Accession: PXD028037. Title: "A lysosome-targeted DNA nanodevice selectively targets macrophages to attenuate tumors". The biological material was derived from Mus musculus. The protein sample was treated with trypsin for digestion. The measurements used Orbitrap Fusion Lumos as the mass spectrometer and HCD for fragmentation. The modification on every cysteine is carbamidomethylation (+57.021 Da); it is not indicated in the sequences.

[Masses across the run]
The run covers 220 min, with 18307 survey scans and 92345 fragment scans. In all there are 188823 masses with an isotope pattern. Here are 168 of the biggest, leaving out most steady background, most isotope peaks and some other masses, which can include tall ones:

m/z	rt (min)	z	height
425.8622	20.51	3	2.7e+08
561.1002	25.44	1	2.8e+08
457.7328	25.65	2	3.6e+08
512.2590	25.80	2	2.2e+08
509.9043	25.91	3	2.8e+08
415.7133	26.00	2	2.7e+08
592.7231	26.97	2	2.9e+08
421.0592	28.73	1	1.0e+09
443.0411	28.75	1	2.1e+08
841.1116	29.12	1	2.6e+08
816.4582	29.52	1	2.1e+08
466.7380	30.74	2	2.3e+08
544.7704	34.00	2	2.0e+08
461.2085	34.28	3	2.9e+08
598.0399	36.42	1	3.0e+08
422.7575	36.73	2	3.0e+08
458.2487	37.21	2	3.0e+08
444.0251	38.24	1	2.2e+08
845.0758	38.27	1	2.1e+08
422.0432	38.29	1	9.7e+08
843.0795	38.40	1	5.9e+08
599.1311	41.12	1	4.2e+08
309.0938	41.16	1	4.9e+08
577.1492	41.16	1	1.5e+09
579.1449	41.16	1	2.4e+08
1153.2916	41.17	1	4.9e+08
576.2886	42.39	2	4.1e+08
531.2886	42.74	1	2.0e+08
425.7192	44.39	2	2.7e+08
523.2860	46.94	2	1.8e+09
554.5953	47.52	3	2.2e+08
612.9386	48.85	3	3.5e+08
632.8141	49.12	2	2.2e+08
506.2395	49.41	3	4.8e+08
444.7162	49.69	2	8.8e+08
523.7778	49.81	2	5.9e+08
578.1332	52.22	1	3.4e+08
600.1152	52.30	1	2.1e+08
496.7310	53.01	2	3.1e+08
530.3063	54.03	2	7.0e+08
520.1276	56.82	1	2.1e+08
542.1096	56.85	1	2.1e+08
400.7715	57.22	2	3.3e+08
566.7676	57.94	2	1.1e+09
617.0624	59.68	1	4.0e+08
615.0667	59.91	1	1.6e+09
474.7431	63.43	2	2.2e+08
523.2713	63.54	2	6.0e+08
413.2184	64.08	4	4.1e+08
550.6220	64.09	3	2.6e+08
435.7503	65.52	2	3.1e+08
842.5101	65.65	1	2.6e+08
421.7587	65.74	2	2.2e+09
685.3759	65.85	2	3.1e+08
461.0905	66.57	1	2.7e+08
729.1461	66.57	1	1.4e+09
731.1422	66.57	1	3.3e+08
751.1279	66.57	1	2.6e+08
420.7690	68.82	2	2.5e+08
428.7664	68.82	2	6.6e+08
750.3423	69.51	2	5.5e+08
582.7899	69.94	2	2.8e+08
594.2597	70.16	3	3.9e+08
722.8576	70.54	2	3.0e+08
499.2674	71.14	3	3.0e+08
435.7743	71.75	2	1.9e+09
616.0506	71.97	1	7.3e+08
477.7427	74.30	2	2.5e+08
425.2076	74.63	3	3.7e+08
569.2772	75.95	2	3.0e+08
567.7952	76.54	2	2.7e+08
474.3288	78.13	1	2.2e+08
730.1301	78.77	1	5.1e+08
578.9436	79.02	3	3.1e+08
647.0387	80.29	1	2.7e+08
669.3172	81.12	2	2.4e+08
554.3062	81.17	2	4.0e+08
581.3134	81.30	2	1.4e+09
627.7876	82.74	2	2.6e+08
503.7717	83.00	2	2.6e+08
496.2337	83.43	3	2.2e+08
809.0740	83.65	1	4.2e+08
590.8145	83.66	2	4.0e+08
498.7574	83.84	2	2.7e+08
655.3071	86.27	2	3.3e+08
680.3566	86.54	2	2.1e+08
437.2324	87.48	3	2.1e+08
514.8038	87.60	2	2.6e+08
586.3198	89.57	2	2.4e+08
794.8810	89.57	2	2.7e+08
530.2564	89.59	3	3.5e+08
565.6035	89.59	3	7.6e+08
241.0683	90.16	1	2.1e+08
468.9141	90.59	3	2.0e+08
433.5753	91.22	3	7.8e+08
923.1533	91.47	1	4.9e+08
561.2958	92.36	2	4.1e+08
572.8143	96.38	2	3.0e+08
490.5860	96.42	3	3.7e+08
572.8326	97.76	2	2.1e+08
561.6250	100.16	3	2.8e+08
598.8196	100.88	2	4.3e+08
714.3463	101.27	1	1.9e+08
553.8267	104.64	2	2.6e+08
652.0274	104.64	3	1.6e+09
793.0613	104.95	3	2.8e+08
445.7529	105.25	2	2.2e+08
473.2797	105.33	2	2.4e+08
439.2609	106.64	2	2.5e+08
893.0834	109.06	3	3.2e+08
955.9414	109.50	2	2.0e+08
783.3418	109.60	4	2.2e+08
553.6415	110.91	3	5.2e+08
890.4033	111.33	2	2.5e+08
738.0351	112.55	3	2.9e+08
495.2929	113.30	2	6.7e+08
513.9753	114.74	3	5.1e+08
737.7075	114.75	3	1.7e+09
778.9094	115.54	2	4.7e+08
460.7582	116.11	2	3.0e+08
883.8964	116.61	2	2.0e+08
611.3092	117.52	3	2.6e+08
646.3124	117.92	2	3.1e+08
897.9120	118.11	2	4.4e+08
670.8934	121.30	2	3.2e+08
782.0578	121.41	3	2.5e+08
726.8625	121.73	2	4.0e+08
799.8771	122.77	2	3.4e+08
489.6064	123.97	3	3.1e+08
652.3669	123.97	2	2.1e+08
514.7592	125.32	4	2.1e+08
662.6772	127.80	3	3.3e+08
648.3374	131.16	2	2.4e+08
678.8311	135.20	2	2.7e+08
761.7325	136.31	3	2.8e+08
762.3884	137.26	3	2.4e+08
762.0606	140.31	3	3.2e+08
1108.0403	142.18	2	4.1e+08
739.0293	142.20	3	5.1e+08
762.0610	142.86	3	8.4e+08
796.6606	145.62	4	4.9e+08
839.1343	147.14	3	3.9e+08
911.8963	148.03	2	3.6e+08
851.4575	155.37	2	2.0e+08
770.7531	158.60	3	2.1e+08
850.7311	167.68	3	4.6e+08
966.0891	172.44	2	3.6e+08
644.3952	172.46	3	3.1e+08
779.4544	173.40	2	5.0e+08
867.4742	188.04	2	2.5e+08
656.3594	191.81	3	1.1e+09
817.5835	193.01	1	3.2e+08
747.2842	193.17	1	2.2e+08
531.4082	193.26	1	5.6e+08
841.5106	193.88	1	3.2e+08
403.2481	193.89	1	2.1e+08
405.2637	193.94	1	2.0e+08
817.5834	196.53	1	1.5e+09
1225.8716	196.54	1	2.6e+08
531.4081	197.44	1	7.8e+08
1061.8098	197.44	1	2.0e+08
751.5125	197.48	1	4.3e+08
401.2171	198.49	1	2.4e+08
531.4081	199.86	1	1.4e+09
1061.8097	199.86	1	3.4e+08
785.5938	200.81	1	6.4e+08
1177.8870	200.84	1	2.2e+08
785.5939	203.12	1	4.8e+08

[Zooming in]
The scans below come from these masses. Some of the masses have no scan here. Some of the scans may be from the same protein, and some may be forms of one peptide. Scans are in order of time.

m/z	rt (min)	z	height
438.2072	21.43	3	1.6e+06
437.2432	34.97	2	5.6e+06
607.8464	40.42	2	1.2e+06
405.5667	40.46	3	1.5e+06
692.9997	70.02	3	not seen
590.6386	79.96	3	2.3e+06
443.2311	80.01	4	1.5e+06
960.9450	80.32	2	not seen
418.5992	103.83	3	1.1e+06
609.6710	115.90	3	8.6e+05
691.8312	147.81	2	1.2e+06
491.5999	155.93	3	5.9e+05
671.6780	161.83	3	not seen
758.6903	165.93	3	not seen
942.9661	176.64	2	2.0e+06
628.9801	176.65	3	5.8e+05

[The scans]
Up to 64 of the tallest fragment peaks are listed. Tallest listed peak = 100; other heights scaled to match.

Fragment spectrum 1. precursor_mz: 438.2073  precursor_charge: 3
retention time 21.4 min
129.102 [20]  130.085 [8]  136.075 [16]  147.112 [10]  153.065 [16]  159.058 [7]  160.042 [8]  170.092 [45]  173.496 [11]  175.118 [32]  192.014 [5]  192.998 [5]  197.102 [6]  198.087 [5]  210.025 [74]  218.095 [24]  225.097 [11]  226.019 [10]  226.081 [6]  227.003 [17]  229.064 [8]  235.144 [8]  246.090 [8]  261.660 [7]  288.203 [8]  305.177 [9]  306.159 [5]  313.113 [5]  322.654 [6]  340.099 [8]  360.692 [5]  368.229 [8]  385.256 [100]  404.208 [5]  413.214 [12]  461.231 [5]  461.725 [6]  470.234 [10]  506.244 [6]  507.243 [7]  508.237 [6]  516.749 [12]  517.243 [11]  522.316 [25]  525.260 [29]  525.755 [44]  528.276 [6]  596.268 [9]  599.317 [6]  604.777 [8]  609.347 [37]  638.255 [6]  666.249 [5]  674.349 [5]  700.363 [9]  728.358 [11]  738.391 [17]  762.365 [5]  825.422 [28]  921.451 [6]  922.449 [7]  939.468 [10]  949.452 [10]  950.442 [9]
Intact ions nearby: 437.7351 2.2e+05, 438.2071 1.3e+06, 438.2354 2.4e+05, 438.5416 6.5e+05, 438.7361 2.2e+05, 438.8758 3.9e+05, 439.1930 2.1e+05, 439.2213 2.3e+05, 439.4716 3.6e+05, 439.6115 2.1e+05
Ranking: {"NMQNSESHPLR": "99%"}
Protein: Receptor-type tyrosine-protein phosphatase eta (Ptprj, Q64455)
Peak assignments:
175.118  y1
288.203  y2
385.256  y3
522.316  y4
261.660  y4++
609.347  y5
305.177  y5++
738.391  y6
825.422  y7
413.214  y7++
939.468  y8
470.234  y8++
246.090  b2
368.229  y3-NH3
360.692  y6-H2O++
404.208  y7-H2O++
921.451  y8-H2O
922.449  y8-NH3
461.231  y8-H2O++
461.725  y8-NH3++
525.260  y9-H2O++
525.755  y9-NH3++
229.064  b2-NH3
218.095  a2
197.102  internal SH-CO
225.097  internal SH

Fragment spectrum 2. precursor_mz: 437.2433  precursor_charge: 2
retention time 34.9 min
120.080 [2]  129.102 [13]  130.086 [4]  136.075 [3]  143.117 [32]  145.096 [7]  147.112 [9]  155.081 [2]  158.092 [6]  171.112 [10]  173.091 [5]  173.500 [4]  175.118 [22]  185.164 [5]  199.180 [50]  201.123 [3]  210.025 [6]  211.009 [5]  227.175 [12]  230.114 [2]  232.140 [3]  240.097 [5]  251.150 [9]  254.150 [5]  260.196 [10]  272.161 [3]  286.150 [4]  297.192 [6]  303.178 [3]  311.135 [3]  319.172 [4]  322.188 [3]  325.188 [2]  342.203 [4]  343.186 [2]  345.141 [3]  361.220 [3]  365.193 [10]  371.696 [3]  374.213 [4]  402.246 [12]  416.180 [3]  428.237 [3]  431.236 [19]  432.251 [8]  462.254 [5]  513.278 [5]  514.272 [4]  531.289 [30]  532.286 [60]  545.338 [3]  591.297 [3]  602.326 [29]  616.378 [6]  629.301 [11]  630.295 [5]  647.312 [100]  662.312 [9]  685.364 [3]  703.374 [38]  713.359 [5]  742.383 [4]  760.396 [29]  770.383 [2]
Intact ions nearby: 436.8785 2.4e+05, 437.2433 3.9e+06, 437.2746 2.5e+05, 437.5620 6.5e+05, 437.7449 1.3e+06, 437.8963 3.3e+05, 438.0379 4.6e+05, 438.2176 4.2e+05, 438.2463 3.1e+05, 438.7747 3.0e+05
Ranking: {"GLTAEQVR": "95%"}
Protein: COMM domain-containing protein 7 (Commd7, Q8BG94)
Peak assignments:
175.118  y1
402.246  y3
531.289  y4
602.326  y5
703.374  y6
171.112  b2
272.161  b3
158.092  y1-NH3
513.278  y4-H2O
685.364  y6-H2O
343.186  y6-H2O++
254.150  b3-H2O
325.188  b4-H2O
143.117  a2
428.237  precursor-H2O++

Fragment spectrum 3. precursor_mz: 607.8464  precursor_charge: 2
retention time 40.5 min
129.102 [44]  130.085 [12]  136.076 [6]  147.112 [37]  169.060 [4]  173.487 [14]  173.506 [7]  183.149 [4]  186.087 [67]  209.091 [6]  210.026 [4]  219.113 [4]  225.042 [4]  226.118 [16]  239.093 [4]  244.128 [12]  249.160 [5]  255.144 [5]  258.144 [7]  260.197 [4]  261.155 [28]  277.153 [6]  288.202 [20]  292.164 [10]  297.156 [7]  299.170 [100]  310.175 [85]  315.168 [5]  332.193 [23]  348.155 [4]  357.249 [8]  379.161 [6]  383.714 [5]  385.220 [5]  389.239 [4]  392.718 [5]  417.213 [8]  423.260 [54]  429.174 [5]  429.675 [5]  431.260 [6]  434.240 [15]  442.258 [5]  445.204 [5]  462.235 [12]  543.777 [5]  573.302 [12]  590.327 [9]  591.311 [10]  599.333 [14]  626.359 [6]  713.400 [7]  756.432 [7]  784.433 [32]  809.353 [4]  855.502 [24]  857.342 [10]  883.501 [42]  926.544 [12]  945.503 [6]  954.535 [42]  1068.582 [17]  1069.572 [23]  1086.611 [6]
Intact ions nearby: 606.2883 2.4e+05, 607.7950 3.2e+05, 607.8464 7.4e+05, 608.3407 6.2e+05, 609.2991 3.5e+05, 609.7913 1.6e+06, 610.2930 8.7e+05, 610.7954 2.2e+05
Ranking: {"IRDQLSAVANK": "99%"}
Protein: COMM domain-containing protein 9 (Commd9, Q8K2Q0)
Peak assignments:
147.112  y1
261.155  y2
332.193  y3
431.260  y4
945.503  y9
385.220  b3
626.359  b5
713.400  b6
784.433  b7
392.718  b7++
883.501  b8
442.258  b8++
954.535  b9
1068.582  b10
129.102  y1-H2O
130.085  y1-NH3
244.128  y2-NH3
315.168  y3-NH3
383.714  b7-H2O++
756.432  a7
855.502  a8
926.544  a9
599.333  precursor-NH3++
258.144  internal SAV

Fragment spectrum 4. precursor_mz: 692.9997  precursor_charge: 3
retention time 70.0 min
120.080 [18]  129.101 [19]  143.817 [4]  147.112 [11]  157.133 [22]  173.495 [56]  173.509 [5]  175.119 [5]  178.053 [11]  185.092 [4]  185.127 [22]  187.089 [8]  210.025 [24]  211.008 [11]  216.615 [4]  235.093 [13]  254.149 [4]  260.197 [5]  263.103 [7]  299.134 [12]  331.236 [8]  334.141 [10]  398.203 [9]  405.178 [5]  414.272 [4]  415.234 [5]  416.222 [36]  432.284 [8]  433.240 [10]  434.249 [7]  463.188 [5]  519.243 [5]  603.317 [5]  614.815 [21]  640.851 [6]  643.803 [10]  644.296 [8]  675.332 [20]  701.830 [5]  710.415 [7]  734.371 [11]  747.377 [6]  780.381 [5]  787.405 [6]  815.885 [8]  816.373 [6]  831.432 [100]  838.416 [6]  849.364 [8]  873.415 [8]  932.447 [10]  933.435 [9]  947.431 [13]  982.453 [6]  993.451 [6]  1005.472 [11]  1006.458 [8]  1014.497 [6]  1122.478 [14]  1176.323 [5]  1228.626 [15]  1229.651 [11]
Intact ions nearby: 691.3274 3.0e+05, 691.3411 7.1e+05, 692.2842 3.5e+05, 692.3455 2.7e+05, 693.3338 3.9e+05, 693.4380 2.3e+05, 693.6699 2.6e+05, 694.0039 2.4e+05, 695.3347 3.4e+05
Ranking: {"IAFDAESDPSNVPGSGTEKR": "90%"}
Protein: Engulfment and cell motility protein 2 (Elmo2, Q8BHL5)
Peak assignments:
175.119  y1
734.371  y7
831.432  y8
416.222  y8++
1228.626  y12
614.815  y12++
780.381  y15++
815.885  y16++
982.453  y19++
185.127  b2
849.364  b8
415.234  y3-NH3
157.133  a2
254.149  internal VPG
299.134  internal PSN
334.141  internal AFD
398.203  internal PSNV
405.178  internal AFDA
120.080  F immonium

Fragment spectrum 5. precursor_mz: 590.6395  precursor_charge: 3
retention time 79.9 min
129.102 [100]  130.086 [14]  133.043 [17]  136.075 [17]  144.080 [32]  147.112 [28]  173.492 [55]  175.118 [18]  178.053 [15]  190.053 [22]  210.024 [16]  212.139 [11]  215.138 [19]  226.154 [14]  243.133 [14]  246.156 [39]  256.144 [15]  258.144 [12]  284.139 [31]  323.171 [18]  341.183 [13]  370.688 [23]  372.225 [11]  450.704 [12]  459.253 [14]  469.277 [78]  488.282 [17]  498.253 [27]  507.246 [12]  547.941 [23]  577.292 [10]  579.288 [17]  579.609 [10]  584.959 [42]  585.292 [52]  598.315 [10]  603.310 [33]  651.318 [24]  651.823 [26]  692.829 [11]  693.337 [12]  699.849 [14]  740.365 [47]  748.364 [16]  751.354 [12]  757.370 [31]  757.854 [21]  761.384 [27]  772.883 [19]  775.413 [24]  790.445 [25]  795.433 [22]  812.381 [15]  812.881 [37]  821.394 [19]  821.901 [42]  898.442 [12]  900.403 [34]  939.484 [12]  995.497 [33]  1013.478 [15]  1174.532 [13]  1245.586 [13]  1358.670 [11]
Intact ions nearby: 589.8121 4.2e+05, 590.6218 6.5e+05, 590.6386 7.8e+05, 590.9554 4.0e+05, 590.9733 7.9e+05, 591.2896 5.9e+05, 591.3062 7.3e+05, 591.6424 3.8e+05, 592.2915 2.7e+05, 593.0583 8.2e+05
Ranking: {"KPWLSYPHYEPPQK": "99%"}
Protein: Prenylcysteine oxidase 1 (Pcyox1, Q9CQF9)
Peak assignments:
147.112  y1
372.225  y3
469.277  y4
598.315  y5
761.384  y6
898.442  y7
995.497  y8
498.253  y8++
1245.586  y10
1358.670  y11
772.883  y12++
821.394  y13++
547.941  y13+++
226.154  b2
775.413  b6
651.318  b10++
699.849  b11++
748.364  b12++
129.102  y1-H2O
130.086  y1-NH3
258.144  y2-NH3
812.881  y13-NH3++
584.959  precursor-NH3+++
323.171  internal PPQ
136.075  Y immonium
585.292  precursor-NH3+++ isotope
651.823  b10++ isotope
Likely interfering peptide: KQELEEICHDLEAR [z=3] - y1 175.118, y2 246.156, y4 488.282, y5 603.310, y6 740.365, b6 757.370, y7 900.403, y8 1013.478

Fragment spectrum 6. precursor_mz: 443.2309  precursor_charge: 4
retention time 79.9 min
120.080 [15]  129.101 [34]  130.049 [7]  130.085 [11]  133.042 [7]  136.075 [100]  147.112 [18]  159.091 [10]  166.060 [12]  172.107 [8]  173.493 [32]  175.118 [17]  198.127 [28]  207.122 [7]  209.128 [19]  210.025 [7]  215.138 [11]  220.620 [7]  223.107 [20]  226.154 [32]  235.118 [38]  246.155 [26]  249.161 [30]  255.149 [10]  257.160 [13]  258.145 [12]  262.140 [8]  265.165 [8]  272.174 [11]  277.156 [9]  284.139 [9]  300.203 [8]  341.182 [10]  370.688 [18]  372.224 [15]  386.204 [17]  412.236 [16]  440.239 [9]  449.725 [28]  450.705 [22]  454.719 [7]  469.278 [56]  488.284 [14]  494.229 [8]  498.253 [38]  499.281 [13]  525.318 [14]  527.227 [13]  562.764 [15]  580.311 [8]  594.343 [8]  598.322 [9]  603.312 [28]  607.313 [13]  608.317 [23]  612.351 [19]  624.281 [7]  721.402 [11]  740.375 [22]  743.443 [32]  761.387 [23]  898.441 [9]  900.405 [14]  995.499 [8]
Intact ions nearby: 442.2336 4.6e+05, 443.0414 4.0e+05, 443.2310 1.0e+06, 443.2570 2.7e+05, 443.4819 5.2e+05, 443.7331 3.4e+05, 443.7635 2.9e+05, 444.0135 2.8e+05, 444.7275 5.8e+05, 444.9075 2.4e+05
The same neutral mass as scan 5, at another charge and at about the same time. The peaks in common include scan 5's y1, y3, y4, y5, y6, y7, y8 and y8++.
Ranking: {"KPWLSYPHYEPPQK": "99%"}
Protein: Prenylcysteine oxidase 1 (Pcyox1, Q9CQF9)
Peak assignments:
147.112  y1
372.224  y3
469.278  y4
598.322  y5
761.387  y6
898.441  y7
449.725  y7++
995.499  y8
498.253  y8++
226.154  b2
412.236  b3
525.318  b4
612.351  b5
129.101  y1-H2O
130.085  y1-NH3
258.145  y2-NH3
580.311  y5-H2O
209.128  b2-NH3
594.343  b5-H2O
235.118  internal PH
284.139  internal PW
527.227  internal PHYE
624.281  internal PHYEP
136.075  Y immonium
159.091  W immonium
Likely interfering peptide: KQELEEICHDLEAR [z=4] - y1 175.118, y2 246.155, b2 257.160, b3 386.204, y4 488.284, y5 603.312, y7 900.405

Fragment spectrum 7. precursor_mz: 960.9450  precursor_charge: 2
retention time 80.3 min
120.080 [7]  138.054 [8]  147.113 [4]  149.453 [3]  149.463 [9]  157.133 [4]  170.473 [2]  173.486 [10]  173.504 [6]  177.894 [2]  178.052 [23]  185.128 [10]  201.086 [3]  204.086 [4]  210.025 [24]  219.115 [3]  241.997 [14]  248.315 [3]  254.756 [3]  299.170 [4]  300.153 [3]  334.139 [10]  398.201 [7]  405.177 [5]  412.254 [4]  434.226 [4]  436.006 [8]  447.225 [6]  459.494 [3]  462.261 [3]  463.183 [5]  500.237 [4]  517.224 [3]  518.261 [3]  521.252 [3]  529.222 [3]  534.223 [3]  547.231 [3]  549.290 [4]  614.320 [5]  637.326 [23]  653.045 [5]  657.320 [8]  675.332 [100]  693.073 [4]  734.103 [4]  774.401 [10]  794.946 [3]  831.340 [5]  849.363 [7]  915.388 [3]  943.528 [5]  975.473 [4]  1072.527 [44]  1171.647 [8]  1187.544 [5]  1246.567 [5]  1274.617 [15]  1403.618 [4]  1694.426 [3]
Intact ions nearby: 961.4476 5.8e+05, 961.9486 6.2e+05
Against scan 4, the neutral mass is about 156.10 Da lighter. Recurring here: that scan's b2 and b8. Shifted by that mass: that scan's y8 to 675.332 (y7 here), y12 to 1072.527 (y11 here).
Ranking: {"IAFDAESDPSNVPGSGTEK": "99%"}
Protein: Engulfment and cell motility protein 2 (Elmo2, Q8BHL5)
Peak assignments:
147.113  y1
434.226  y4
521.252  y5
675.332  y7
774.401  y8
975.473  y10
1072.527  y11
1187.544  y12
1403.618  y14
185.128  b2
447.225  b4
518.261  b5
849.363  b8
1246.567  b12
657.320  y7-H2O
831.340  b8-H2O
157.133  a2
201.086  internal AE
334.139  internal AFD
398.201  internal PSNV
405.177  internal AFDA
463.183  internal FDAE
529.222  internal PGSGTE
120.080  F immonium

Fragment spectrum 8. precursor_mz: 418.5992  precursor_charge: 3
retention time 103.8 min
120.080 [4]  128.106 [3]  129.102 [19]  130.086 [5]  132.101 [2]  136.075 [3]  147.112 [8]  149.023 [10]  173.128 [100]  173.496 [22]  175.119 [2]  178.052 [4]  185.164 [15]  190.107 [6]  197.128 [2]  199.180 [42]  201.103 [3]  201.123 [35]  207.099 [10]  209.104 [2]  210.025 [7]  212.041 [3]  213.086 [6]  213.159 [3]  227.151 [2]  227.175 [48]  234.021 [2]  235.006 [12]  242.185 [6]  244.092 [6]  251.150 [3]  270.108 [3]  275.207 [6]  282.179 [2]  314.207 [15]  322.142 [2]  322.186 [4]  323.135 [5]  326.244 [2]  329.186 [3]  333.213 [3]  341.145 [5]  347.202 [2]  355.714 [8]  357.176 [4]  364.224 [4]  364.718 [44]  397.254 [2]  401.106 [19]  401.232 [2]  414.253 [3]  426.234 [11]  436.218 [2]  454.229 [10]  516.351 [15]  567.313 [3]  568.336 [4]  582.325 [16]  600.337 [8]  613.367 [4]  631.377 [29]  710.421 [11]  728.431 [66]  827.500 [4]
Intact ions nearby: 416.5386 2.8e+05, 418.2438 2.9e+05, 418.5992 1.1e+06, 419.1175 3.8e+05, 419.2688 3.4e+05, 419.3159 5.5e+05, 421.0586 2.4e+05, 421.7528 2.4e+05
Ranking: {"SLLLVPN(+0.98)GALKK": "99%"}
Protein: COMM domain-containing protein 7 (Commd7, Q8BG94)
Peak assignments:
147.112  y1
275.207  y2
516.351  y5
631.377  y6
728.431  y7
364.718  y7++
827.500  y8
414.253  y8++
201.123  b2
314.207  b3
129.102  y1-H2O
130.086  y1-NH3
173.128  a2
185.164  internal LV-CO
197.128  internal VP
199.180  internal LL-CO
213.086  internal PN(+0.98)
213.159  internal LV
227.175  internal LL
242.185  internal LK
244.092  internal N(+0.98)GA
270.108  internal PN(+0.98)G
326.244  internal LLV
341.145  internal PN(+0.98)GA
357.176  internal N(+0.98)GAL
454.229  internal PN(+0.98)GAL
582.325  internal PN(+0.98)GALK

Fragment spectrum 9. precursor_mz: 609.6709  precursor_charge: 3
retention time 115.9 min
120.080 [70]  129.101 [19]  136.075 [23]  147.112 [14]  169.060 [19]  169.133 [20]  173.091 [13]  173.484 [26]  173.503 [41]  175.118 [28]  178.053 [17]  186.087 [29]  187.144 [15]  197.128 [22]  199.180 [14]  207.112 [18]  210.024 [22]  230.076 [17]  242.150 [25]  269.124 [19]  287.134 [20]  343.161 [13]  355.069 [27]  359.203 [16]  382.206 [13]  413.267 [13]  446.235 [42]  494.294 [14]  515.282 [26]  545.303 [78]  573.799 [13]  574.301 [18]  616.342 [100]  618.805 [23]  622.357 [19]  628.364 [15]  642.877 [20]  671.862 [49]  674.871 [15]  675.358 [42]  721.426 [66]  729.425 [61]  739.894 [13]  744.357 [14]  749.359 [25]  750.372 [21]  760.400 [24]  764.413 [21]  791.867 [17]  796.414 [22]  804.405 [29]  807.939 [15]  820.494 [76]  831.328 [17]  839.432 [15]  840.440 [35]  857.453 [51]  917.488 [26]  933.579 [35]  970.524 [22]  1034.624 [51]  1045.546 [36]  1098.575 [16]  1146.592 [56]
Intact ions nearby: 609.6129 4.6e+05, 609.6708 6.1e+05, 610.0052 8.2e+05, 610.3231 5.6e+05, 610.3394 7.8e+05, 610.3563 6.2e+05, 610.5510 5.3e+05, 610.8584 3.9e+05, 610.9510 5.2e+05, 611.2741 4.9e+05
Ranking: {"NDIKN(+0.98)GTILQLAVSPSR": "90%"}
Protein: Engulfment and cell motility protein 2 (Elmo2, Q8BHL5)
Peak assignments:
175.118  y1
359.203  y3
446.235  y4
545.303  y5
616.342  y6
729.425  y7
230.076  b2
343.161  b3
744.357  b7
970.524  b9
1098.575  b10
839.432  b8-H2O

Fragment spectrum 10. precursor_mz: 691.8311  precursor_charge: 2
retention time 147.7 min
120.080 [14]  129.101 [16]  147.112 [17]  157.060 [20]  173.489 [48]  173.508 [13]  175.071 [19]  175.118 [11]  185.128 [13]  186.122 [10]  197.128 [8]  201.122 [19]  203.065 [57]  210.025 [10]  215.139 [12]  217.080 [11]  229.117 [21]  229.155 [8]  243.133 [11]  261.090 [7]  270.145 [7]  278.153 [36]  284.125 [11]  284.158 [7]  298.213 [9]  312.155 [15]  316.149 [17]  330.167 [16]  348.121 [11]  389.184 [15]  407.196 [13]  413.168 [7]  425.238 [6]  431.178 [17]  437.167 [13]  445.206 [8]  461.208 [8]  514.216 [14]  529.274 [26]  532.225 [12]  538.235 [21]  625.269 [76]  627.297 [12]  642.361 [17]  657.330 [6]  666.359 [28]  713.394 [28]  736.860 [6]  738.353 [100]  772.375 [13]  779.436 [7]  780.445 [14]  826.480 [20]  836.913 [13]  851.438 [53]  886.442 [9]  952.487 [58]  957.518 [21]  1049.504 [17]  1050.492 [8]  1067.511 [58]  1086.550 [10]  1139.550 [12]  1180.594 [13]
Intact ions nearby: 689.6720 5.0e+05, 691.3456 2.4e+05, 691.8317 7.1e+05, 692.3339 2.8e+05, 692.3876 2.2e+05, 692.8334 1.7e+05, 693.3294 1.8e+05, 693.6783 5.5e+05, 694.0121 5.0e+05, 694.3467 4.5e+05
Ranking: {"SDLDTLLSMEMK": "99%"}
Protein: Engulfment and cell motility protein 2 (Elmo2, Q8BHL5)
Peak assignments:
147.112  y1
278.153  y2
407.196  y3
538.235  y4
625.269  y5
738.353  y6
851.438  y7
952.487  y8
1067.511  y9
1180.594  y10
203.065  b2
316.149  b3
431.178  b4
532.225  b5
129.101  y1-H2O
389.184  y3-H2O
1049.504  y9-H2O
1050.492  y9-NH3
413.168  b4-H2O
514.216  b5-H2O
627.297  b6-H2O
175.071  a2
197.128  internal TL-H2O
201.122  internal LS
215.139  internal TL
217.080  internal DT
229.117  internal DL
261.090  internal ME
312.155  internal LDT-H2O
330.167  internal LDT
348.121  internal SME
461.208  internal LSME

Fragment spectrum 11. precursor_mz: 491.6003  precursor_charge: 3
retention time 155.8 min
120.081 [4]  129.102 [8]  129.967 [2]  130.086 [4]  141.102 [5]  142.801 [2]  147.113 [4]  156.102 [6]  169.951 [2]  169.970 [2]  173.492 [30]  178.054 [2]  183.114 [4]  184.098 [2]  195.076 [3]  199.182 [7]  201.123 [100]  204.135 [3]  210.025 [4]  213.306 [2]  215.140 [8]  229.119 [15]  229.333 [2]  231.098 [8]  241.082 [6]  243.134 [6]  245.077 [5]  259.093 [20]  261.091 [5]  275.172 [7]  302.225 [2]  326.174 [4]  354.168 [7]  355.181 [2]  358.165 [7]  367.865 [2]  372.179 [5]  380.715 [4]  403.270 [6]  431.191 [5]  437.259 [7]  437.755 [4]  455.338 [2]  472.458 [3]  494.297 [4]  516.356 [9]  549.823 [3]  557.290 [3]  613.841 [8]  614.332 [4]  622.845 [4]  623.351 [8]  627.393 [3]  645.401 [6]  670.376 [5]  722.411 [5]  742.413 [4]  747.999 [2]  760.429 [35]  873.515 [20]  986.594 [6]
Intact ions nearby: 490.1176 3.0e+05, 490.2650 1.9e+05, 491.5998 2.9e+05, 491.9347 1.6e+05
Ranking: {"DIEEIIDELKAGK": "99%"}
Protein: NADH dehydrogenase [ubiquinone] flavoprotein 2, mitochondrial (Ndufv2, Q9D6J6)
Peak assignments:
147.113  y1
204.135  y2
275.172  y3
403.270  y4
516.356  y5
645.401  y6
760.429  y7
380.715  y7++
873.515  y8
437.259  y8++
986.594  y9
622.845  y11++
229.119  b2
358.165  b3
129.102  y1-H2O
130.086  y1-NH3
627.393  y6-H2O
742.413  y7-H2O
613.841  y11-H2O++
614.332  y11-NH3++
670.376  y12-H2O++
201.123  a2
215.140  internal IE-CO
231.098  internal EE-CO
241.082  internal EE-H2O
243.134  internal IE
245.077  internal DE
259.093  internal EE
354.168  internal IEE-H2O
372.179  internal IEE

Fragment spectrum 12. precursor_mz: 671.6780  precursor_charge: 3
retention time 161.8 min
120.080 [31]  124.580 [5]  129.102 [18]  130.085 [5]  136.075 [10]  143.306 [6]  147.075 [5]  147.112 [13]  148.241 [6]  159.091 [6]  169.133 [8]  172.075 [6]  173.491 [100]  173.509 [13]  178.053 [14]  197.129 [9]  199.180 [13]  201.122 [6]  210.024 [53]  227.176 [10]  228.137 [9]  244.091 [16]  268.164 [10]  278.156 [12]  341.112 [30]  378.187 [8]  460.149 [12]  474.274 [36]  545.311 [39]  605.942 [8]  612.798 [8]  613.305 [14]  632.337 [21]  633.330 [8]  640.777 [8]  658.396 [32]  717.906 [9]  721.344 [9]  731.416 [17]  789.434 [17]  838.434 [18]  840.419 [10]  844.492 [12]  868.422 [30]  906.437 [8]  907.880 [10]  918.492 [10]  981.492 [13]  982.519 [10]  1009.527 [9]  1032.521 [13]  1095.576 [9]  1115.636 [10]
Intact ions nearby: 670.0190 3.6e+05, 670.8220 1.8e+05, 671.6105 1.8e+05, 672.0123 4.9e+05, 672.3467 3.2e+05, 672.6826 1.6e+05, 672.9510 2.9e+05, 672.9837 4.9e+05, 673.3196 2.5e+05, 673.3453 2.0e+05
Ranking: {"KAGFSETFLNEMIAPVMK": "99%"}
Protein: Prenylcysteine oxidase 1 (Pcyox1, Q9CQF9)
Peak assignments:
147.112  y1
278.156  y2
474.274  y4
545.311  y5
658.396  y6
789.434  y7
918.492  y8
1032.521  y9
721.344  b7
868.422  b8
981.492  b9
612.798  b11++
129.102  y1-H2O
130.085  y1-NH3
120.080  b3-H2O++
840.419  a8
268.164  internal APV

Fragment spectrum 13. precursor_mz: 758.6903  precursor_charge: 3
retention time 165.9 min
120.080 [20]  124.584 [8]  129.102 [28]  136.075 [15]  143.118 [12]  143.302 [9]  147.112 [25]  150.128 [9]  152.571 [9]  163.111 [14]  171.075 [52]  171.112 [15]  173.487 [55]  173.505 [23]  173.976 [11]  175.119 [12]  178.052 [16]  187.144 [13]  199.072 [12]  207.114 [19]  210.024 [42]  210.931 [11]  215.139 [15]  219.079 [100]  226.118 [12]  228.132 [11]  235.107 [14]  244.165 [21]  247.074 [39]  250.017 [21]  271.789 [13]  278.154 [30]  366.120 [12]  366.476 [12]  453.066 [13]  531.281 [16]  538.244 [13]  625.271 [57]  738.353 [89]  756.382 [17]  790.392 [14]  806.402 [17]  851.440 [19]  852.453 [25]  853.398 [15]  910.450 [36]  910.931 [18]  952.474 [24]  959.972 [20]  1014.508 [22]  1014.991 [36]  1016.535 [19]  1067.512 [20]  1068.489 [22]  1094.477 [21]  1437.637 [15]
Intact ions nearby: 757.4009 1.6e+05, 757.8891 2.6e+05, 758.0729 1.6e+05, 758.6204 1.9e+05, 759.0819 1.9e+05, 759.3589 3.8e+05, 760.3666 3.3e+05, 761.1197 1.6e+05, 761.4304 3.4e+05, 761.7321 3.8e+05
Relative to scan 10, this peptide measures about 891.40 Da heavier. Recurring here: scan 10's y1, y2, y4, y5, y6, y7, y8 and y9. Shifted by that mass: that scan's b2 to 1094.477 (b10 here).
Ranking: {"DMSSELTKSDLDTLLSMEMK": "99%"}
Protein: Engulfment and cell motility protein 2 (Elmo2, Q8BHL5)
Peak assignments:
147.112  y1
278.154  y2
538.244  y4
625.271  y5
738.353  y6
851.440  y7
952.474  y8
1067.512  y9
806.402  y14++
1014.508  y18++
247.074  b2
1094.477  b10
129.102  y1-H2O
219.079  a2

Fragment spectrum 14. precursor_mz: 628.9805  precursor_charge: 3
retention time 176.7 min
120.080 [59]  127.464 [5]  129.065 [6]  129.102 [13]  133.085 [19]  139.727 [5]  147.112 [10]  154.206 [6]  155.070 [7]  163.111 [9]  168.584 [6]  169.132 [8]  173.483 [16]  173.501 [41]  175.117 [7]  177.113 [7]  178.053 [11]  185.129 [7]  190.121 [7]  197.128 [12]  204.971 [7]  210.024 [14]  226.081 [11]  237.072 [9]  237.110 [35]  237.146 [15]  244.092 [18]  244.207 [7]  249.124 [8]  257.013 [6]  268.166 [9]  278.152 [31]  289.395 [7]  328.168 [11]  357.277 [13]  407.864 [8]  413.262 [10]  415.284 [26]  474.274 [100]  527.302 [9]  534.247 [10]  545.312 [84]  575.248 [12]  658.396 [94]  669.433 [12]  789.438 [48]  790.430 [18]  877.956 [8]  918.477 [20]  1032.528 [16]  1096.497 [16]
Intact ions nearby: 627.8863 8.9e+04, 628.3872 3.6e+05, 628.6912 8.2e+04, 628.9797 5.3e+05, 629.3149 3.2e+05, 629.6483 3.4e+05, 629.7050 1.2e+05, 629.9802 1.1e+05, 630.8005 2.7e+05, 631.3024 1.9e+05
Relative to scan 12, this peptide measures about 128.09 Da lighter. Shared peaks include scan 12's y1, y2, y4, y5, y6, y7, y8 and y9.
Ranking: {"AGFSETFLNEMIAPVMK": "99%"}
Protein: Prenylcysteine oxidase 1 (Pcyox1, Q9CQF9)
Peak assignments:
147.112  y1
278.152  y2
474.274  y4
545.312  y5
658.396  y6
789.438  y7
918.477  y8
1032.528  y9
129.065  b2
1096.497  b10
129.102  y1-H2O
575.248  b6-H2O
169.132  internal PV-CO
185.129  internal IA
197.128  internal PV
226.081  internal NE-H2O
244.092  internal NE
249.124  internal TF
268.166  internal APV
328.168  internal PVM
120.080  F immonium

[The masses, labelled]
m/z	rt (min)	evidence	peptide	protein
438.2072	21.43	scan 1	NMQNSESHPLR	Ptprj
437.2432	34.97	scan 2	GLTAEQVR	Commd7
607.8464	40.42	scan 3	IRDQLSAVANK	Commd9
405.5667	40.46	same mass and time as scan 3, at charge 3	IRDQLSAVANK	Commd9
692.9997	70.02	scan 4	IAFDAESDPSNVPGSGTEKR	Elmo2
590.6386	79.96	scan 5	KPWLSYPHYEPPQK	Pcyox1
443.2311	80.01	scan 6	KPWLSYPHYEPPQK	Pcyox1
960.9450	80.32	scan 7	IAFDAESDPSNVPGSGTEK	Elmo2
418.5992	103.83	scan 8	SLLLVPN(+0.98)GALKK	Commd7
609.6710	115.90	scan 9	NDIKN(+0.98)GTILQLAVSPSR	Elmo2
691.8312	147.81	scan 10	SDLDTLLSMEMK	Elmo2
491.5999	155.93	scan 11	DIEEIIDELKAGK	Ndufv2
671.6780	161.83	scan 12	KAGFSETFLNEMIAPVMK	Pcyox1
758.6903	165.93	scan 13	DMSSELTKSDLDTLLSMEMK	Elmo2
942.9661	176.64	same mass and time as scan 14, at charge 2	AGFSETFLNEMIAPVMK	Pcyox1
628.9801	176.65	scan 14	AGFSETFLNEMIAPVMK	Pcyox1

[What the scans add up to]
- Scans 2 and 8: 2 peptides of COMM domain-containing protein 7 (Commd7, Q8BG94). These scans cover residues 74-93 of its 200 residues.
- Scans 4, 7, 9, 10 and 13: 5 peptides of Engulfment and cell motility protein 2 (Elmo2, Q8BHL5). These scans cover residues 67-83, 334-353 and 681-700 of its 732 residues.
- Scans 5, 6, 12 and 14: 3 peptides of Prenylcysteine oxidase 1 (Pcyox1, Q9CQF9). These scans cover residues 205-222 and 431-444 of its 505 residues.